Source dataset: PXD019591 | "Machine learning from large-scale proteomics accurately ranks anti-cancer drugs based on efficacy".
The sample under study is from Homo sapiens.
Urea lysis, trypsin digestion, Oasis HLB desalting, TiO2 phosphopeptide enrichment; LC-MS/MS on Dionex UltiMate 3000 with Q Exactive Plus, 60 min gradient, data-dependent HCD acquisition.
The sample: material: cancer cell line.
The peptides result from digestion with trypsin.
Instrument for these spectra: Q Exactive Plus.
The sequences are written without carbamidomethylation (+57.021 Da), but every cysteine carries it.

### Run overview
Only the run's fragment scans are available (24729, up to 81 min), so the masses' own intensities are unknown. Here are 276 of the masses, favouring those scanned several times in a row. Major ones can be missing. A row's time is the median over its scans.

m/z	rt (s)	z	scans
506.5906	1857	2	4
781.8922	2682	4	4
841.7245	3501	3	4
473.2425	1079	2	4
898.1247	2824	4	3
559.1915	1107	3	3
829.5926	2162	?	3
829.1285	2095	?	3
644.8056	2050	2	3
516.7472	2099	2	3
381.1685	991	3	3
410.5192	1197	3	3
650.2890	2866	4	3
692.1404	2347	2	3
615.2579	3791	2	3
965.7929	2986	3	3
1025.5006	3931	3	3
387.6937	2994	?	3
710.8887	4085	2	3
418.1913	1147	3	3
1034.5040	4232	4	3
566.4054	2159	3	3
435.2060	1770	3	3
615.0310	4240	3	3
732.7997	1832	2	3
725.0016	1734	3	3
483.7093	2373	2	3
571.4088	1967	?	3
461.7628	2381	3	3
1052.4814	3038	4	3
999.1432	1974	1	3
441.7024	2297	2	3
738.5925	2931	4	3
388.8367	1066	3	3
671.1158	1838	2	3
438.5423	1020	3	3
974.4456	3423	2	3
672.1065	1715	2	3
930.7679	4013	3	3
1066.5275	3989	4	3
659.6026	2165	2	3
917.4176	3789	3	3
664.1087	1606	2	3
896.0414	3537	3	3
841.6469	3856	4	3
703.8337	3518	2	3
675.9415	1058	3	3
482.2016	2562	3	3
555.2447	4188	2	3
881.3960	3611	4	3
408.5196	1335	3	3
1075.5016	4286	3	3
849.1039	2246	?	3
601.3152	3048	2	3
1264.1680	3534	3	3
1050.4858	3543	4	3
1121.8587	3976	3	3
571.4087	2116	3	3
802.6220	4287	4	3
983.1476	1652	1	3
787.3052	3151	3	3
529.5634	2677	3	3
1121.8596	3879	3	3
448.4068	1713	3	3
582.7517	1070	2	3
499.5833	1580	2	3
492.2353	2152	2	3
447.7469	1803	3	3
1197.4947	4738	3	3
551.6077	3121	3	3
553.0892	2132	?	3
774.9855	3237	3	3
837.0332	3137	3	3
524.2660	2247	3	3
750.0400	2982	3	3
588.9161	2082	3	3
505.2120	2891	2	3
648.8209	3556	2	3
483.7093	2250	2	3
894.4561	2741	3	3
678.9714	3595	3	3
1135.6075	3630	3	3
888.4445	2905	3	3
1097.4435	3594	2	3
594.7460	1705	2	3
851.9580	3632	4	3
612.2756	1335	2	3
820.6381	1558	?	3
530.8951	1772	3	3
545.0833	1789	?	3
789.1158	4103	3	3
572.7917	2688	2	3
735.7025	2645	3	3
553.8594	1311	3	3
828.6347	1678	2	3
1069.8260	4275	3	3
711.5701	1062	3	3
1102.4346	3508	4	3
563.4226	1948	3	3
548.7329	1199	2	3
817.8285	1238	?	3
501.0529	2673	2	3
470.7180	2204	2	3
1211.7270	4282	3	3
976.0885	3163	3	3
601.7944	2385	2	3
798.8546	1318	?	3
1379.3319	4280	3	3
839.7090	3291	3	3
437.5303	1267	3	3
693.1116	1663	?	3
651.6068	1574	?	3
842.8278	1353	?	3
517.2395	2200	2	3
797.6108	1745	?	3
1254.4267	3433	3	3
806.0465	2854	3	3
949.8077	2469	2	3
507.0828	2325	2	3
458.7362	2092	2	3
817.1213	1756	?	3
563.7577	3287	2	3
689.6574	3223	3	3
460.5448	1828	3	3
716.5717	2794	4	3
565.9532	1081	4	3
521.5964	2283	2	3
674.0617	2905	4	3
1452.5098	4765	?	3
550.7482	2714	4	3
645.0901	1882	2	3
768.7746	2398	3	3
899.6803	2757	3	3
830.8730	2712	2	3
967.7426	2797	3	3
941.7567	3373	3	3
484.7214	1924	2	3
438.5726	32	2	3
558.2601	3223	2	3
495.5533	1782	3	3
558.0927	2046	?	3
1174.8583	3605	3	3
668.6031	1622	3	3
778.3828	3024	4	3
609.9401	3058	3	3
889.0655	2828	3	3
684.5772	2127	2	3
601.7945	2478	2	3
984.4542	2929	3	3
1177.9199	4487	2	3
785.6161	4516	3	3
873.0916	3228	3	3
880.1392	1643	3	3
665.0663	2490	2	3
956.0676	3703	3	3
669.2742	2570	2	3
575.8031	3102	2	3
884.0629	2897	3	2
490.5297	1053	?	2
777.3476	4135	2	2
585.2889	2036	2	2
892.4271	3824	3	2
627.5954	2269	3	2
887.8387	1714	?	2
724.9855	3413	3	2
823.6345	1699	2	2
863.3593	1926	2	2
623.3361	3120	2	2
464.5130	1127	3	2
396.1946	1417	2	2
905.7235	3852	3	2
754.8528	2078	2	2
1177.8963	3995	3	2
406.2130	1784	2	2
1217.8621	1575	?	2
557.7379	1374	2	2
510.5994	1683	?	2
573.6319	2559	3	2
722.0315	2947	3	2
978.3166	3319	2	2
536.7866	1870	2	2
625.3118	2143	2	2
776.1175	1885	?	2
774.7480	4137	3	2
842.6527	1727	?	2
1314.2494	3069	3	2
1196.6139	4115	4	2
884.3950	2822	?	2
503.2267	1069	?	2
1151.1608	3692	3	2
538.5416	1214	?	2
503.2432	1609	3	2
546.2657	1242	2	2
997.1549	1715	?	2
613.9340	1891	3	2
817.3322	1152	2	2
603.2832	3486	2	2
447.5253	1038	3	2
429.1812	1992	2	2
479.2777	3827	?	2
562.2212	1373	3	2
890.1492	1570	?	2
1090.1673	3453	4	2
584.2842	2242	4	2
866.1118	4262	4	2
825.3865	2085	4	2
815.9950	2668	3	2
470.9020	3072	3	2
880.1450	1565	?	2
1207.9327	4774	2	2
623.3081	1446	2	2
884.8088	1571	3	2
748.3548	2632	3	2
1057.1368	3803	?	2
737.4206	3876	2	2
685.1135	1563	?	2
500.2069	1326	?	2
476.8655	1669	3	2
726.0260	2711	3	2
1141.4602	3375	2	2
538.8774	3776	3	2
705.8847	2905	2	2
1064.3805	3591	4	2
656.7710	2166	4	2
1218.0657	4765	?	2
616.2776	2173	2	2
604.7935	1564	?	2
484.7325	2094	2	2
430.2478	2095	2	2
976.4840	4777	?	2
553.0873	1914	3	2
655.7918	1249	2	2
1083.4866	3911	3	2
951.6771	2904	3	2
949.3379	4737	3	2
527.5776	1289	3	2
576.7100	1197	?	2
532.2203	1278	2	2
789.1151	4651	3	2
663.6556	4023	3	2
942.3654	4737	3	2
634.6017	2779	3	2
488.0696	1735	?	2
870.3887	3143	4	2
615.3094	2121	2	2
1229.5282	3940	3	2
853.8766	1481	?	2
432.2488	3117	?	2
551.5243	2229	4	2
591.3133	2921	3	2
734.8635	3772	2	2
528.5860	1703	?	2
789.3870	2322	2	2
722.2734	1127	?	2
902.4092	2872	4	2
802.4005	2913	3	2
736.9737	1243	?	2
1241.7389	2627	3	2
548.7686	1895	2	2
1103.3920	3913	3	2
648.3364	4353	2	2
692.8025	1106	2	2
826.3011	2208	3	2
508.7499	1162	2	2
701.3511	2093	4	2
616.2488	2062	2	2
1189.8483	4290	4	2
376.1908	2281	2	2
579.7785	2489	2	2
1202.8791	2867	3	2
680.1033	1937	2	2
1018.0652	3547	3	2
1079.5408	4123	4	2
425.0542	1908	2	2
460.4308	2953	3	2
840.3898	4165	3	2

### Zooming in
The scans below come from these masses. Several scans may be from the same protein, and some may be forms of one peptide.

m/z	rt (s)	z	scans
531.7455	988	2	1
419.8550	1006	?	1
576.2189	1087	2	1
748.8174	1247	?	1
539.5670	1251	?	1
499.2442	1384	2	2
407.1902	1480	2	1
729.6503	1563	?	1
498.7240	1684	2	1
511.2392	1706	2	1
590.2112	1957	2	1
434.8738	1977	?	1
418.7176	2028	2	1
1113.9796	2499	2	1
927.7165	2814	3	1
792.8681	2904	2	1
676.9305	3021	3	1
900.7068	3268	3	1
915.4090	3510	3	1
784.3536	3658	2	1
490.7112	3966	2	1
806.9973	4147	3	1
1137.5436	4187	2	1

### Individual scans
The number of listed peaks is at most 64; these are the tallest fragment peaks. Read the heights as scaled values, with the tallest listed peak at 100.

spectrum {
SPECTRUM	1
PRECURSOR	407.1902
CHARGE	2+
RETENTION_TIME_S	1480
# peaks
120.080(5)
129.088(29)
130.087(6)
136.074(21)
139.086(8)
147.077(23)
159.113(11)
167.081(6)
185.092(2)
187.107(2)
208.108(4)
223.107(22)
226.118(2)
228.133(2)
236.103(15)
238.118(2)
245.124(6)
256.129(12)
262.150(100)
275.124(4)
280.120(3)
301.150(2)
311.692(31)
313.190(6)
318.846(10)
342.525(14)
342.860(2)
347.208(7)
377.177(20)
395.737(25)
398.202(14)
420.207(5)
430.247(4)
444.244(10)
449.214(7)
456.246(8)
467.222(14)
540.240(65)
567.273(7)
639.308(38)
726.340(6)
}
Ranking:
- SVSVAT[Phospho]GL 90%
Matched peaks:
y5	540.240
y7	726.340
b2	187.107
b5	444.244
b3-H2O	256.129
a2	159.113

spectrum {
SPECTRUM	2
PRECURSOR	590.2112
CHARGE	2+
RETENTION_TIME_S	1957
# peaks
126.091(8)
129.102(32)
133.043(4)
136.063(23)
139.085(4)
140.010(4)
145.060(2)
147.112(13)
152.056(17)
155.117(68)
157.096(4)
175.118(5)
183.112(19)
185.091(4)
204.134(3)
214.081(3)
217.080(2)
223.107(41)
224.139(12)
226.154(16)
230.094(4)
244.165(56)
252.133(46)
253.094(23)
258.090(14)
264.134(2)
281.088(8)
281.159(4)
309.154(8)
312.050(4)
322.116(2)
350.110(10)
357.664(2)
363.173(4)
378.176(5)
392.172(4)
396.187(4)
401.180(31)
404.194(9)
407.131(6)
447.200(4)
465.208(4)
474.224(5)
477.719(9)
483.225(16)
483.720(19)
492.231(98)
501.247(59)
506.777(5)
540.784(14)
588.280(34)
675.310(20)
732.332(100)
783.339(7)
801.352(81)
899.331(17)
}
Ranking:
- S[Phospho]LS[Phospho]GSSPCPK 99%
Matched peaks:
y1	147.112
y2	244.165
y3	404.194
y4	501.247
y5	588.280
y6	675.310
y7	732.332
y8	899.331
b2	281.088
y1-H2O	129.102
y2-H2O	226.154
y7-H2O++	357.664
y8-H3PO4	801.352
y8-H3PO4++	401.180
b2-H3PO4	183.112
b3-H3PO4	350.110
b4-H3PO4	407.131
a1	140.010
a2	253.094
int. GS	145.060
int. SP-CO	157.096
int. SP	185.091
int. PC-CO	230.094
int. PC	258.090
Imm-C(cam)	133.043

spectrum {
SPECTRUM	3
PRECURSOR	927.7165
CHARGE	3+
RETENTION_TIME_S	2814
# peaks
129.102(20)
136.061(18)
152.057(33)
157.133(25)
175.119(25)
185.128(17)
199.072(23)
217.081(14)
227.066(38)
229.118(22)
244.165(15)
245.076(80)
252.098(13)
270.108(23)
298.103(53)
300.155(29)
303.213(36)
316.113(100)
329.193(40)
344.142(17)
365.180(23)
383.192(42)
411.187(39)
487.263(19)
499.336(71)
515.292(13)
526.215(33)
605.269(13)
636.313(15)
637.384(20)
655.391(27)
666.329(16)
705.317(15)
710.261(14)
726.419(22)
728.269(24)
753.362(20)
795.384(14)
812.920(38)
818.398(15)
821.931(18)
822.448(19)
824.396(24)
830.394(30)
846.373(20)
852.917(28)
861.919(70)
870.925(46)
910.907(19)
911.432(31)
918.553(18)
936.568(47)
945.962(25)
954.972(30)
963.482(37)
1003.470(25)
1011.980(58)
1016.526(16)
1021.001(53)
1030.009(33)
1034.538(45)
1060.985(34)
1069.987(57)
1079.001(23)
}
Ranking:
- EDALDDSVSSSS[Phospho]VHAS[Phospho]PLASS[Phospho]PVRK 25%
- EDALDDSVS[Phospho]SSSVHAS[Phospho]PLASS[Phospho]PVRK 20%
- EDALDDSVSSS[Phospho]SVHAS[Phospho]PLASS[Phospho]PVRK 15%
- EDALDDS[Phospho]VSSSSVHAS[Phospho]PLASS[Phospho]PVRK 10%
Positional isomers that this scan does not fully resolve.
Matched peaks for the first candidate:
y2	303.213
y4	499.336
y5	666.329
y6	753.362
y7	824.396
y9	1034.538
y12++	705.317
b2	245.076
b3	316.113
y1-H2O	129.102
y6-H3PO4	655.391
y7-H3PO4	726.419
y9-H3PO4	936.568
y9-H2O	1016.526
b2-H2O	227.066
b3-H2O	298.103
b4-H2O	411.187
b5-H2O	526.215
b7-H2O	728.269
a2	217.081
int. DAL	300.155
int. LDD	344.142

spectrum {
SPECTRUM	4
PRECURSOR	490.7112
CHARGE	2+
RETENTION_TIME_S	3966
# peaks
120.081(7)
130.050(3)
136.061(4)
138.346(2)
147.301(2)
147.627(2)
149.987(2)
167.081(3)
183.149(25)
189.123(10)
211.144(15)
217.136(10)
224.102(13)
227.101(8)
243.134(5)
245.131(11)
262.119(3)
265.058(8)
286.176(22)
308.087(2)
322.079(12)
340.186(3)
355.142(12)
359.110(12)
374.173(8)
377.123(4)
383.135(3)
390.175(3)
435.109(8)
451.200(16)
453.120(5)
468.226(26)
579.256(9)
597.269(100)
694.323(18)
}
Ranking:
- S[Phospho]PGMLEPLG 99%
Matched peaks:
y2	189.123
y3	286.176
b2	265.058
b3	322.079
b4	453.120
b2-H3PO4	167.081
b3-H3PO4	224.102
b4-H3PO4	355.142
b4-H2O	435.109
b5-H3PO4	468.226
b6-H3PO4	597.269
b7-H3PO4	694.323
int. PL-CO	183.149
int. PL	211.144
int. ML-CO	217.136
int. EP	227.101
int. LE	243.134
int. ML	245.131
int. LEP	340.186
int. MLE	374.173

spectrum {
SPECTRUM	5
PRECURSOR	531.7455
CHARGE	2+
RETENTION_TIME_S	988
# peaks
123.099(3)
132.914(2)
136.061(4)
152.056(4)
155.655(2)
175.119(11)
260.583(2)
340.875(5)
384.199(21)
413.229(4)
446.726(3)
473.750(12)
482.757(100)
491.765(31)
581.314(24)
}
Ranking:
- SRAS[Phospho]PATHR 80%
- S[Phospho]RASPATHR 10%
Positional isomers that this scan does not fully resolve.
Matched peaks for the first candidate:
y1	175.119
y3	413.229
y5	581.314
b4-H3PO4	384.199
parent-H3PO4++	482.757

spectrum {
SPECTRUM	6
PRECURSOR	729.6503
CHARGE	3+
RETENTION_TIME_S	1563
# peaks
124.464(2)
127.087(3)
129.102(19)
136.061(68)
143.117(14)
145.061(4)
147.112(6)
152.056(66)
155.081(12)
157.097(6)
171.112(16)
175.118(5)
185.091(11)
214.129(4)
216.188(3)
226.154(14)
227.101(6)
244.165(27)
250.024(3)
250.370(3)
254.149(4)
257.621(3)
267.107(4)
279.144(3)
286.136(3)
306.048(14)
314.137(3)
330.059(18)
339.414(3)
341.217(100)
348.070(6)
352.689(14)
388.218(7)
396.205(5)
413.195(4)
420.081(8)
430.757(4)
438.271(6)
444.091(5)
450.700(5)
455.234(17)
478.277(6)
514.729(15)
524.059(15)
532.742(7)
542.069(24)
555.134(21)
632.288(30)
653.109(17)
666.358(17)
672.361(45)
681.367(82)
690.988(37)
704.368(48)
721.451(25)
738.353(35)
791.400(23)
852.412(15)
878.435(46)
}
Ranking:
- GRGPSPEGSS[Phospho]STESSPEHPPK 50%
- GRGPSPEGSSS[Phospho]TESSPEHPPK 30%
- GRGPSPEGSSST[Phospho]ESSPEHPPK 15%
- GRGPSPEGS[Phospho]SSTESSPEHPPK 5%
Positional isomers that this scan does not fully resolve.
Matched peaks for the first candidate:
y1	147.112
y2	244.165
y3	341.217
y3++	171.112
y4	478.277
y6	704.368
y6++	352.689
y7	791.400
y7++	396.205
y8	878.435
b2	214.129
b5	455.234
b8	738.353
b9++	413.195
y1-H2O	129.102
y2-H2O	226.154

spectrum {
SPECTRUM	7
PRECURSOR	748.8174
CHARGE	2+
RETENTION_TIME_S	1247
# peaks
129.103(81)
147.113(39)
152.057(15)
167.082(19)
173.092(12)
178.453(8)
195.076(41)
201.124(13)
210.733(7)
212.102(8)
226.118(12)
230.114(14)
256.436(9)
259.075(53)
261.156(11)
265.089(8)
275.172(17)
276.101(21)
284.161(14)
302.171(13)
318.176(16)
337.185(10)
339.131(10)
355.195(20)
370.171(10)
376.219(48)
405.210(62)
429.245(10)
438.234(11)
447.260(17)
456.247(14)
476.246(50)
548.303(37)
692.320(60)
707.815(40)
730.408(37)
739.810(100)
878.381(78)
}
Ranking:
- QM[Oxidation]QNTGESEASGNK 99%
Matched peaks:
y1	147.113
y2	261.156
y3	318.176
y4	405.210
y5	476.246
y7	692.320
y9	878.381
b2	276.101
y1-H2O	129.103
b2-CH4SO	212.102
b2-NH3	259.075
parent-H2O++	739.810

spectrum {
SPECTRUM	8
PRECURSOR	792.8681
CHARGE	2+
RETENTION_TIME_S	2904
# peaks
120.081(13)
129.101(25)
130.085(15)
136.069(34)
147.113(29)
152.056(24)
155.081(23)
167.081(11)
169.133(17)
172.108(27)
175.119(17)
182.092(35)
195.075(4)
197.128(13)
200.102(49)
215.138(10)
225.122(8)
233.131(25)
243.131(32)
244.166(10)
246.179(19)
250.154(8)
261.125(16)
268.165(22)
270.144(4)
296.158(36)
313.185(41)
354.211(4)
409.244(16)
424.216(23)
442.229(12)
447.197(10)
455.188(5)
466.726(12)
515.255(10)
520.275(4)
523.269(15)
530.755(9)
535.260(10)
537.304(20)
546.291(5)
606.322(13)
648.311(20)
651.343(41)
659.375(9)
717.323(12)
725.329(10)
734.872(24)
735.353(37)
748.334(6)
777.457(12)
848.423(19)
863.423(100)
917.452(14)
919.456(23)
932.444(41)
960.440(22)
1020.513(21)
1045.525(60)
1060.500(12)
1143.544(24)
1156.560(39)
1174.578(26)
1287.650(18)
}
Ranking:
- QAIELS[Phospho]PDNQYVK 99%
Matched peaks:
y1	147.113
y2	246.179
y3	409.244
y4	537.304
y5	651.343
y7	863.423
b2	200.102
b3	313.185
b4	442.229
y1-H2O	129.101
y1-NH3	130.085
y4-NH3	520.275
y8-H3PO4	932.444
y8-H3PO4++	466.726
y9-H3PO4	1045.525
y9-H3PO4++	523.269
y10-H3PO4	1174.578
y11-H3PO4	1287.650
b2-H2O	182.092
b3-NH3	296.158
b4-H2O	424.216
a2	172.108
int. IE-CO	215.138
int. IE-H2O	225.122
int. IE	243.131
int. PDNQ	455.188

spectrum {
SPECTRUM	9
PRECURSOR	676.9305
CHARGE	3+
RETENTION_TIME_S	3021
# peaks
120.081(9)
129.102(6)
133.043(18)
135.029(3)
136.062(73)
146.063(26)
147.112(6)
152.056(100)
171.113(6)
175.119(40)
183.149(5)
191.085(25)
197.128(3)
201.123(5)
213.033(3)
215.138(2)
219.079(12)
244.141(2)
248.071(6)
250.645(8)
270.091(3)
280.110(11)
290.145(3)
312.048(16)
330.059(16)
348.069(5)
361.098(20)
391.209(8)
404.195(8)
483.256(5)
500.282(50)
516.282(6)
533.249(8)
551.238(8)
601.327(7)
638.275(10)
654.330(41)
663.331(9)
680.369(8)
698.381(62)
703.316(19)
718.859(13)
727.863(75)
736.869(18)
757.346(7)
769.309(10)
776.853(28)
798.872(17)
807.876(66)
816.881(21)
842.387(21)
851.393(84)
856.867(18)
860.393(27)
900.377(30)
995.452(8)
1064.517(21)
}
Ranking:
- MSCFSRPS[Phospho]MS[Phospho]PTPLDR 95%
Matched peaks:
y1	175.119
y2	290.145
y4	500.282
y4++	250.645
y5	601.327
y6	698.381
b2	219.079
b6	769.309
y4-NH3	483.256
y6-H2O	680.369
y12-H3PO4++	703.316
y13-H3PO4++	776.853
y14-H3PO4++	856.867
y15-H3PO4++	900.377
b3-H2O	361.098
a2	191.085
int. FSR	391.209
int. CFSR	551.238
Imm-F	120.081
Imm-C(cam)	133.043

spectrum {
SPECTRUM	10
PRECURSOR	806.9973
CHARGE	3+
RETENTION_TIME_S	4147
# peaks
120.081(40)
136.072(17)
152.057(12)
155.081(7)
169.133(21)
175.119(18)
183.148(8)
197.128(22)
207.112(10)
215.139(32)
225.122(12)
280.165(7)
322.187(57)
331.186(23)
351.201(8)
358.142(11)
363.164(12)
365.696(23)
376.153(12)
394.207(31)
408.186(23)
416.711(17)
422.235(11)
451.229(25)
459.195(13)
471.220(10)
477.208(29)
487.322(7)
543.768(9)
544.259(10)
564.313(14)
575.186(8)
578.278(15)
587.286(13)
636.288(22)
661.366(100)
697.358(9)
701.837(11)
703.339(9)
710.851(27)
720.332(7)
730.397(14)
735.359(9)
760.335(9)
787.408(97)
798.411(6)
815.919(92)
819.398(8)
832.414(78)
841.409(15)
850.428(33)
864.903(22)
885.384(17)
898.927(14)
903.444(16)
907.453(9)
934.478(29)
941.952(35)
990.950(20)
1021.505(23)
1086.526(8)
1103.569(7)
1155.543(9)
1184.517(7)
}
Ranking:
- ELS[Phospho]NS[Phospho]PLRENSFGS[Phospho]PLEFR 95%
Matched peaks:
y1	175.119
y2	322.187
y3	451.229
y4	564.313
y5	661.366
y5++	331.186
y7	885.384
y14++	864.903
y6-H3PO4++	365.696
y7-H3PO4	787.408
y7-H3PO4++	394.207
y8-H3PO4	934.478
y9-H3PO4	1021.505
y12-H3PO4++	710.851
y14-H3PO4++	815.919
b2-H2O	225.122
a2	215.139
int. PLRENS	697.358
Imm-F	120.081

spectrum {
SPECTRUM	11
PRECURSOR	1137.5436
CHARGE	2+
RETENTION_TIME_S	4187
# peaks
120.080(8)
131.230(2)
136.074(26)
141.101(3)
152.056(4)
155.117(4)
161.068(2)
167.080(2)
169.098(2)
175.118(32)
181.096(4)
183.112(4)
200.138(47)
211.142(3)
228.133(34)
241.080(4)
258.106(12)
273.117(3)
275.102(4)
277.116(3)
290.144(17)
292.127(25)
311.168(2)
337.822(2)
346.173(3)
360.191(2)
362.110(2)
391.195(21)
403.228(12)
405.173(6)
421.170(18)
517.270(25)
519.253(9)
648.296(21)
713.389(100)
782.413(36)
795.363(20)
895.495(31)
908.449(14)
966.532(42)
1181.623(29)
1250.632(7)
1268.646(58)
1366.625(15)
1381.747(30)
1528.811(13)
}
Ranking:
- NIYQEFLSSQALS[Phospho]PVNIDR 99%
Matched peaks:
y1	175.118
y2	290.144
y3	403.228
y4	517.270
y6	713.389
y12	1366.625
b2	228.133
b3	391.195
b4	519.253
b5	648.296
b6	795.363
b7	908.449
y2-NH3	273.117
y7-H3PO4	782.413
y8-H3PO4	895.495
y9-H3PO4	966.532
y11-H3PO4	1181.623
y12-H3PO4	1268.646
y13-H3PO4	1381.747
y14-H3PO4	1528.811
a2	200.138
int. QE	258.106
int. EF	277.116
int. YQ	292.127
int. PVN	311.168
int. QEF	405.173
int. YQE	421.170
Imm-F	120.080
Imm-Y	136.074

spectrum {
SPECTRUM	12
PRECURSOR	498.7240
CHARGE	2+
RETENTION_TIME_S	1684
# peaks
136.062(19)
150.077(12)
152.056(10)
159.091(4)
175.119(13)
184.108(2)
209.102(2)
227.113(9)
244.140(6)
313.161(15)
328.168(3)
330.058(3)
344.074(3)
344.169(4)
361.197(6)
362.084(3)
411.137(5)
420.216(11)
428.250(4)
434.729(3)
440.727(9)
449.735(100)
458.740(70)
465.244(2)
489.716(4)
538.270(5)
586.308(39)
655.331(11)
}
Ranking:
- SRS[Phospho]PQWR 99%
Matched peaks:
y1	175.119
y2	361.197
y4	586.308
b2	244.140
b3	411.137
y2-NH3	344.169
y5-H3PO4	655.331
y5-H3PO4++	328.168
b2-NH3	227.113
b3-H3PO4	313.161
b5-H3PO4	538.270
parent-H3PO4++	449.735
parent-H2O++	489.716
Imm-W	159.091

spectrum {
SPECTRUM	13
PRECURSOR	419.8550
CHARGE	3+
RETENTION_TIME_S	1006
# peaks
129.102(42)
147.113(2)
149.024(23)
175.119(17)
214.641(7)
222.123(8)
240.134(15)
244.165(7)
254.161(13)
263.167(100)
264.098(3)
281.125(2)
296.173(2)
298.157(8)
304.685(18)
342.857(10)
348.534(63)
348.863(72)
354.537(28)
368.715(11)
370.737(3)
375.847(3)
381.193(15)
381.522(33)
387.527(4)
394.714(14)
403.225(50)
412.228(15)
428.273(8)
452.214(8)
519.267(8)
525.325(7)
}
Ranking:
- QKS[Phospho]QT[Phospho]PPRR 99%
Matched peaks:
y1	175.119
y3	428.273
y3++	214.641
y4	525.325
y4++	263.167
y5-H3PO4++	304.685
y6-H3PO4++	368.715
y7-H3PO4++	452.214
b2-NH3	240.134

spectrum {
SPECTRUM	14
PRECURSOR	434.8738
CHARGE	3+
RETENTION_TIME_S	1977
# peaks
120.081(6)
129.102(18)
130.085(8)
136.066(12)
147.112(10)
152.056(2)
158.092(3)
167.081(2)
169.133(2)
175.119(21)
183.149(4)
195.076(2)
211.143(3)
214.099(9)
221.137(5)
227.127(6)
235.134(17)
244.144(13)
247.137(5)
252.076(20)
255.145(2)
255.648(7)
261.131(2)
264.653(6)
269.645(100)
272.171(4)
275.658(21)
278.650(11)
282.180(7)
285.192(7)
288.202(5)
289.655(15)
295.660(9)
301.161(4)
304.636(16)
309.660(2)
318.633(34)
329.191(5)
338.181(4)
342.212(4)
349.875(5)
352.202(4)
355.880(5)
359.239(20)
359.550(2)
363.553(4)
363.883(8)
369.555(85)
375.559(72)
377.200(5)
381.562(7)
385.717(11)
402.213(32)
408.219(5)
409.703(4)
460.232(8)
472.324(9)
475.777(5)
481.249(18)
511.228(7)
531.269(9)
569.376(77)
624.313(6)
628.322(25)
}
Ranking:
- SRS[Phospho]RS[Phospho]PLAIR 75%
- S[Phospho]RSRS[Phospho]PLAIR 20%
Positional isomers that this scan does not fully resolve.
Matched peaks for the first candidate:
y1	175.119
y2	288.202
y3	359.239
y4	472.324
y5	569.376
y5++	285.192
y1-NH3	158.092
y3-NH3	342.212
y8-H3PO4++	481.249
b4-H3PO4++	235.134
b5-H3PO4++	318.633
parent-H3PO4+++	402.213
int. PLA	282.180

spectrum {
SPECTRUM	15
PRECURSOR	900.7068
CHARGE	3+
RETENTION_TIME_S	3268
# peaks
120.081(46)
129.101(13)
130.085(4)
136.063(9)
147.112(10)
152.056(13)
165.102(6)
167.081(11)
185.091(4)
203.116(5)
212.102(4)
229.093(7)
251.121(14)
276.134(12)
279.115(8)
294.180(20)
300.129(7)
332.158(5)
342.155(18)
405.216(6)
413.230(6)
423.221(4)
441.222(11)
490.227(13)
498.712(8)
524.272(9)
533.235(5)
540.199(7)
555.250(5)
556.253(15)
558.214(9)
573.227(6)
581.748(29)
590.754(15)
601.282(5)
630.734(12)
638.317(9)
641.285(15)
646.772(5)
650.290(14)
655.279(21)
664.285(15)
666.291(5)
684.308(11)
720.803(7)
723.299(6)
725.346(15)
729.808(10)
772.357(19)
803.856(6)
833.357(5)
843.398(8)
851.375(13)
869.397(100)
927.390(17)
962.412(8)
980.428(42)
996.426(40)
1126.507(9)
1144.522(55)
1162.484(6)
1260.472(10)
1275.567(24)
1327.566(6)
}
Ranking:
- FGHVDQENS[Phospho]PSFMFQGSSNTEFK 99%
Matched peaks:
y1	147.112
y2	294.180
y3	423.221
y4	524.272
y5	638.317
y6	725.346
y8	869.397
y10	1144.522
y11	1275.567
y14++	803.856
b3	342.155
b4	441.222
b5	556.253
b6	684.308
b8	927.390
y1-H2O	129.101
y1-NH3	130.085
y3-H2O	405.216
y8-H2O	851.375
y9-NH3	980.428
y9-H2O++	490.227
y10-H2O	1126.507
b6-H2O	666.291
b9-H3PO4	996.426
b9-H3PO4++	498.712
b11-H2O	1260.472
b11-H3PO4++	590.754
b11-H2O++	630.734
b12-H3PO4	1327.566
b12-H3PO4++	664.285
b13-H3PO4++	729.808
a4	413.230
int. PS-H2O	167.081
int. PS	185.091
int. FM-CO	251.121
int. FQ	276.134
int. FM	279.115
int. PSF	332.158
Imm-F	120.081

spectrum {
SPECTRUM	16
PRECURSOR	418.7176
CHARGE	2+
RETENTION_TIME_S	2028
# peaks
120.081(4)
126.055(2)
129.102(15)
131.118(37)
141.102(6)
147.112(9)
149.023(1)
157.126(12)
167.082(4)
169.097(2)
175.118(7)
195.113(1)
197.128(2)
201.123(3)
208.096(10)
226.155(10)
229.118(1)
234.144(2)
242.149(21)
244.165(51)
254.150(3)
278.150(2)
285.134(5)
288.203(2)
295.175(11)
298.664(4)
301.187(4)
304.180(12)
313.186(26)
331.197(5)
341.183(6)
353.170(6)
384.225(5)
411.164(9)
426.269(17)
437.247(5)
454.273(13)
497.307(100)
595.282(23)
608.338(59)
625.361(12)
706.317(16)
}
Ranking:
- LQAIS[Phospho]PK 50%
- LQALS[Phospho]PK 50%
I/L variants: identical fragment masses.
Matched peaks for the first candidate:
y1	147.112
y2	244.165
y3	411.164
y5	595.282
b2	242.149
b3	313.186
b4	426.269
y1-H2O	129.102
y2-H2O	226.155
y5-H3PO4	497.307
y6-H3PO4	625.361
y6-NH3	706.317
y6-H2O++	353.170
b3-H2O	295.175

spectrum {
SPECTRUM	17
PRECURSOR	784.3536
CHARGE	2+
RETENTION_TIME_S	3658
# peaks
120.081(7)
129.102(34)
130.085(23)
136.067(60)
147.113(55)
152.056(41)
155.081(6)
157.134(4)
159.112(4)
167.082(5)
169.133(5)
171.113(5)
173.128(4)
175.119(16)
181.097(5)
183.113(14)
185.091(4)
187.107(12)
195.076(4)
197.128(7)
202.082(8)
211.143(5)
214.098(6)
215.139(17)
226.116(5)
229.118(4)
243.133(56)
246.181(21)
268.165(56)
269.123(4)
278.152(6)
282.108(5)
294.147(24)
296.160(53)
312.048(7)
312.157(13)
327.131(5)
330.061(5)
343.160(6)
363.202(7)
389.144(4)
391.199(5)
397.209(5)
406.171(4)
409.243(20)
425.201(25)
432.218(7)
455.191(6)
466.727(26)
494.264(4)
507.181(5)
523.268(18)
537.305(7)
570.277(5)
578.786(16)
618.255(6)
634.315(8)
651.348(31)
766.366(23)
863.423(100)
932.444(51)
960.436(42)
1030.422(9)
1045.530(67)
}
Compared with scan 8, the neutral mass is about 17.03 Da lighter. Recurring here: scan 8's y1, y2, y3, y4, y5 and y7. Moved by the same mass: that scan's b3 to 296.160, b4 to 425.201.
Ranking:
- [Gln->pyro-Glu]-QAIELS[Phospho]PDNQYVK 99%
Matched peaks:
y1	147.113
y2	246.181
y3	409.243
y4	537.305
y5	651.348
y6	766.366
y7	863.423
y7++	432.218
y8	1030.422
b3	296.160
b4	425.201
y1-H2O	129.102
y1-NH3	130.085
y5-NH3	634.315
y8-H3PO4	932.444
y8-H3PO4++	466.727
y9-H3PO4	1045.530
y9-H3PO4++	523.268
b3-H2O	278.152
a2	155.081
a3	268.165
a4	397.209
int. IE-CO	215.139
int. IE	243.133
int. PDN	327.131
int. QYV	391.199
int. NQY	406.171
int. PDNQ	455.191
int. ELS[Phospho]P	507.181
int. PDNQY	618.255

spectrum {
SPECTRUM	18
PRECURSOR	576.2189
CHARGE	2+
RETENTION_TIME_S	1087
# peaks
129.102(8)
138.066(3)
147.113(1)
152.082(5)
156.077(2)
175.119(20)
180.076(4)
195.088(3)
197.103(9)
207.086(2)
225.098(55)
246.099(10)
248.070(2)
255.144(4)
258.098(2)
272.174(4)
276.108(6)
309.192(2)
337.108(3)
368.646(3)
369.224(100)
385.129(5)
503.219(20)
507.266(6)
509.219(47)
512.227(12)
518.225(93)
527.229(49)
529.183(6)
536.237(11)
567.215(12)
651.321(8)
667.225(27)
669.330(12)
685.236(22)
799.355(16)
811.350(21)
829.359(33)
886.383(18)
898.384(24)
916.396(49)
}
Ranking:
- HSCSGSS[Phospho]PPR 80%
- HSCSGS[Phospho]SPPR 15%
Positional isomers that this scan does not fully resolve.
Matched peaks for the first candidate:
y1	175.119
y2	272.174
y3	369.224
b2	225.098
b3	385.129
b5	529.183
y2-NH3	255.144
y7-H3PO4	669.330
y8-H3PO4	829.359
y9-H3PO4	916.396
b2-H2O	207.086
b7-H3PO4	685.236
a2	197.103
parent-H3PO4++	527.229
parent-H2O++	567.215
int. SC	248.070

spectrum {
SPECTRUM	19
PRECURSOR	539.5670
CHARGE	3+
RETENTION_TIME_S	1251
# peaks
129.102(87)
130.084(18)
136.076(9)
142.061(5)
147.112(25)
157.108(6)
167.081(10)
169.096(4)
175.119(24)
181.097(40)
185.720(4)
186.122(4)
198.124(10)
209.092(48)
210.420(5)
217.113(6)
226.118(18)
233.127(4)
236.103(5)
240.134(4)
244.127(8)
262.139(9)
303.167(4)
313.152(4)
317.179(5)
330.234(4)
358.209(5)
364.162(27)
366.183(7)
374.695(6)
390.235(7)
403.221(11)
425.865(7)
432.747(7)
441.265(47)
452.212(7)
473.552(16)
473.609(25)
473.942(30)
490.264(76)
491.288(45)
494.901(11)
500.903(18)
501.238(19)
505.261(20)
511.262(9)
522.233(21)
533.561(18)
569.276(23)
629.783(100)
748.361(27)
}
Ranking:
- QPSS[Phospho]PYEDKDKDK 90%
- QPS[Phospho]SPYEDKDKDK 5%
Positional isomers that this scan does not fully resolve.
Matched peaks for the first candidate:
y1	147.112
y2	262.139
y3	390.235
y4	505.261
y5++	317.179
y6++	374.695
y9++	569.276
b2	226.118
b3	313.152
y1-H2O	129.102
y1-NH3	130.084
y2-H2O	244.127
y6-NH3++	366.183
b2-NH3	209.092
a2	198.124
parent-H2O+++	533.561
Imm-Y	136.076

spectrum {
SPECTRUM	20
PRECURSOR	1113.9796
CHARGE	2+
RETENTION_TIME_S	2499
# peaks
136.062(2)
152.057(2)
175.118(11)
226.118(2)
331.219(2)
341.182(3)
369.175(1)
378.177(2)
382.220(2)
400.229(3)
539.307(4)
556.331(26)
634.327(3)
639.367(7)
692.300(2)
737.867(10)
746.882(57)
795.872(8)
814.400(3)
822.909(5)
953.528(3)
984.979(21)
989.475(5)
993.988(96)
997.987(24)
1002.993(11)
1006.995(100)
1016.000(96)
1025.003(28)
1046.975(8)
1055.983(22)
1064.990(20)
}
Ranking:
- [Gln->pyro-Glu]-QGSITS[Phospho]PQANEQSVT[Phospho]PQRR 75%
- [Gln->pyro-Glu]-QGSITS[Phospho]PQANEQS[Phospho]VTPQRR 5%
- [Gln->pyro-Glu]-QGS[Phospho]ITSPQANEQSVT[Phospho]PQRR 5%
Positional isomers that this scan does not fully resolve.
Matched peaks for the first candidate:
y1	175.118
y2	331.219
y4	556.331
y13++	795.872
b4	369.175
y4-NH3	539.307
y5-H3PO4	639.367
y8-H3PO4	953.528
y11-H3PO4++	634.327
y13-H3PO4++	746.882
a4	341.182
parent-H3PO4++	1064.990
int. PQR	382.220

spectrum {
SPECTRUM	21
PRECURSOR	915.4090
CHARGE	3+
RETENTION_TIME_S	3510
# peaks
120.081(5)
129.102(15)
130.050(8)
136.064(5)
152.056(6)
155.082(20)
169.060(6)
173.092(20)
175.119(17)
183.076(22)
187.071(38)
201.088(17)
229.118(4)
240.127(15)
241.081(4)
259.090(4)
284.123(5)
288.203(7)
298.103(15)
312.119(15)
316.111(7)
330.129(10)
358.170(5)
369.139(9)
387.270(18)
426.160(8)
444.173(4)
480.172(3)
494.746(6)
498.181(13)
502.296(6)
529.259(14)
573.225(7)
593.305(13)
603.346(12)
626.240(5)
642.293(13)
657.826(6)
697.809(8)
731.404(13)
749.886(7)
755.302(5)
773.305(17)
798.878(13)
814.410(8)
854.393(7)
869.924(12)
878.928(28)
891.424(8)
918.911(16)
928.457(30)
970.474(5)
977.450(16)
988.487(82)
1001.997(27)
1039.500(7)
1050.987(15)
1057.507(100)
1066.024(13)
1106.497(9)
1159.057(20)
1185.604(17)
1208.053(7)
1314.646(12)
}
Ranking:
- EAEGEQFVEEALEKS[Phospho]PCQTDVLR 99%
Matched peaks:
y1	175.119
y2	288.203
y3	387.270
y4	502.296
y5	603.346
y6	731.404
y8	988.487
y8++	494.746
y10++	642.293
y13++	798.878
y16++	977.450
y17++	1050.987
y20++	1208.053
b2	201.088
b3	330.129
y8-H2O	970.474
y9-H3PO4	1057.507
y9-H3PO4++	529.259
y10-H3PO4	1185.604
y10-H3PO4++	593.305
y11-H3PO4	1314.646
y11-H3PO4++	657.826
y11-H2O++	697.809
y13-H3PO4++	749.886
y14-H3PO4++	814.410
y14-H2O++	854.393
y15-H3PO4++	878.928
y15-H2O++	918.911
y16-H3PO4++	928.457
y17-H3PO4++	1001.997
y18-H3PO4++	1066.024
y18-NH3++	1106.497
y20-H3PO4++	1159.057
b2-H2O	183.076
b3-H2O	312.119
b4-H2O	369.139
b5-H2O	498.181
b6-H2O	626.240
b7-H2O	773.305
a2	173.092
int. EG-H2O	169.060
int. EG	187.071
int. VE	229.118
int. EE-H2O	241.081
int. EE	259.090
int. EGE-H2O	298.103
int. EGE	316.111
int. EGEQ	444.173
Imm-F	120.081

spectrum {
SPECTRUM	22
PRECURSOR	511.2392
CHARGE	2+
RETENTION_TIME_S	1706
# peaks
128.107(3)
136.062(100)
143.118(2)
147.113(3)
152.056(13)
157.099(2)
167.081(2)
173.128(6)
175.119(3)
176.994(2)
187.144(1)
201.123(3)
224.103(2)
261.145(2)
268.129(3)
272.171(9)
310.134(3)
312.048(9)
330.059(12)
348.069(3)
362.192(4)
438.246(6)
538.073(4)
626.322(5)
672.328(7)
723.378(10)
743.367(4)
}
Ranking:
- VTPSTPS[Phospho]PR 75%
- VTPS[Phospho]TPSPR 10%
- VTPST[Phospho]PSPR 10%
Positional isomers that this scan does not fully resolve.
Matched peaks for the first candidate:
y1	175.119
y2	272.171
b2	201.123
y4-H3PO4	438.246
y5-H2O++	310.134
y6-H3PO4	626.322
y7-H3PO4	723.378
y7-H3PO4++	362.192
a2	173.128

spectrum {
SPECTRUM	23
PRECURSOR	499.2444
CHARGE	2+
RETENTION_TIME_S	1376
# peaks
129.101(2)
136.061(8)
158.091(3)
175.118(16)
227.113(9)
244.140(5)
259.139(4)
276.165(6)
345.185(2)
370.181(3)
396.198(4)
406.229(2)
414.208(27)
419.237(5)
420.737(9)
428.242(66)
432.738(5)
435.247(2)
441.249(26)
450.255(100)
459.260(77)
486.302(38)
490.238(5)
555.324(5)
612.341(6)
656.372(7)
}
Ranking:
- SRTS[Phospho]PITR 99%
Matched peaks:
y1	175.118
y2	276.165
y4	486.302
b2	244.140
b3	345.185
y1-NH3	158.091
y2-NH3	259.139
y5-H3PO4	555.324
y6-H3PO4	656.372
b2-NH3	227.113
b4-H3PO4	414.208
parent-H3PO4++	450.255
parent-H2O++	490.238

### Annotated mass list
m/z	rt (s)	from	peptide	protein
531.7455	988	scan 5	SRAS[Phospho]PATHR (site uncertain)	SRRM2
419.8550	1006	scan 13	QKS[Phospho]QT[Phospho]PPRR	SRRM2
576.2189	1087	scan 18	HSCSGSS[Phospho]PPR (site uncertain)	SRRM2
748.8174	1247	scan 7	QM[Oxidation]QNTGESEASGNK	IFIT3
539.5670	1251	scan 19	QPSS[Phospho]PYEDKDKDK (site uncertain)	SRRM2
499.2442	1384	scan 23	SRTS[Phospho]PITR	SRRM2
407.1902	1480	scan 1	SVSVAT[Phospho]GL	BAIAP2L1
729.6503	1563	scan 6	GRGPSPEGSS[Phospho]STESSPEHPPK (site uncertain)	SRRM2
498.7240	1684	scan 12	SRS[Phospho]PQWR	SRRM2
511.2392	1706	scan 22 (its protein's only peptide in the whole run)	VTPSTPS[Phospho]PR (site uncertain)	RUNX3 (rests on one peptide)
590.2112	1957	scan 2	S[Phospho]LS[Phospho]GSSPCPK	SRRM2
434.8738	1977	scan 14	SRS[Phospho]RS[Phospho]PLAIR (site uncertain)	SRRM2
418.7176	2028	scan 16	LQAIS[Phospho]PK (I or L uncertain)	PCYT1A (or a close relative)
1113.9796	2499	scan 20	[Gln->pyro-Glu]-QGSITS[Phospho]PQANEQSVT[Phospho]PQRR (site uncertain)	SRRM2
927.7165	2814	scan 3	EDALDDSVSSSS[Phospho]VHAS[Phospho]PLASS[Phospho]PVRK (only a guess)	RANBP2 (or a close relative), if the peptide is right
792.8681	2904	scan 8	QAIELS[Phospho]PDNQYVK	IFIT3
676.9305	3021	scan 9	MSCFSRPS[Phospho]MS[Phospho]PTPLDR	SRRM2
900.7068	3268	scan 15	FGHVDQENS[Phospho]PSFMFQGSSNTEFK	RANBP2
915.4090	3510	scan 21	EAEGEQFVEEALEKS[Phospho]PCQTDVLR	IFIT3
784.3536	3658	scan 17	[Gln->pyro-Glu]-QAIELS[Phospho]PDNQYVK	IFIT3
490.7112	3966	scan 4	S[Phospho]PGMLEPLG	SRRM2
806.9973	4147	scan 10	ELS[Phospho]NS[Phospho]PLRENSFGS[Phospho]PLEFR	SRRM2
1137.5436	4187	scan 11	NIYQEFLSSQALS[Phospho]PVNIDR	RGS14

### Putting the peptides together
- Scans 2, 4, 5, 6, 9, 10, 12, 13, 14, 18, 19, 20 and 23: 13 peptides of Serine/arginine repetitive matrix protein 2 (SRRM2, Q9UQ35). These scans cover residues 330-342, 508-514, 778-796, 852-870, 889-898, 1316-1334, 1644-1664, 1866-1874, 1972-1979, 2042-2051, 2114-2129 and 2132-2140 of its 2752 residues.
- Scans 7, 8, 17 and 21: 3 peptides of Interferon-induced protein with tetratricopeptide repeats 3 (IFIT3, O14879). These scans cover residues 198-210, 223-245 and 291-304 of its 490 residues.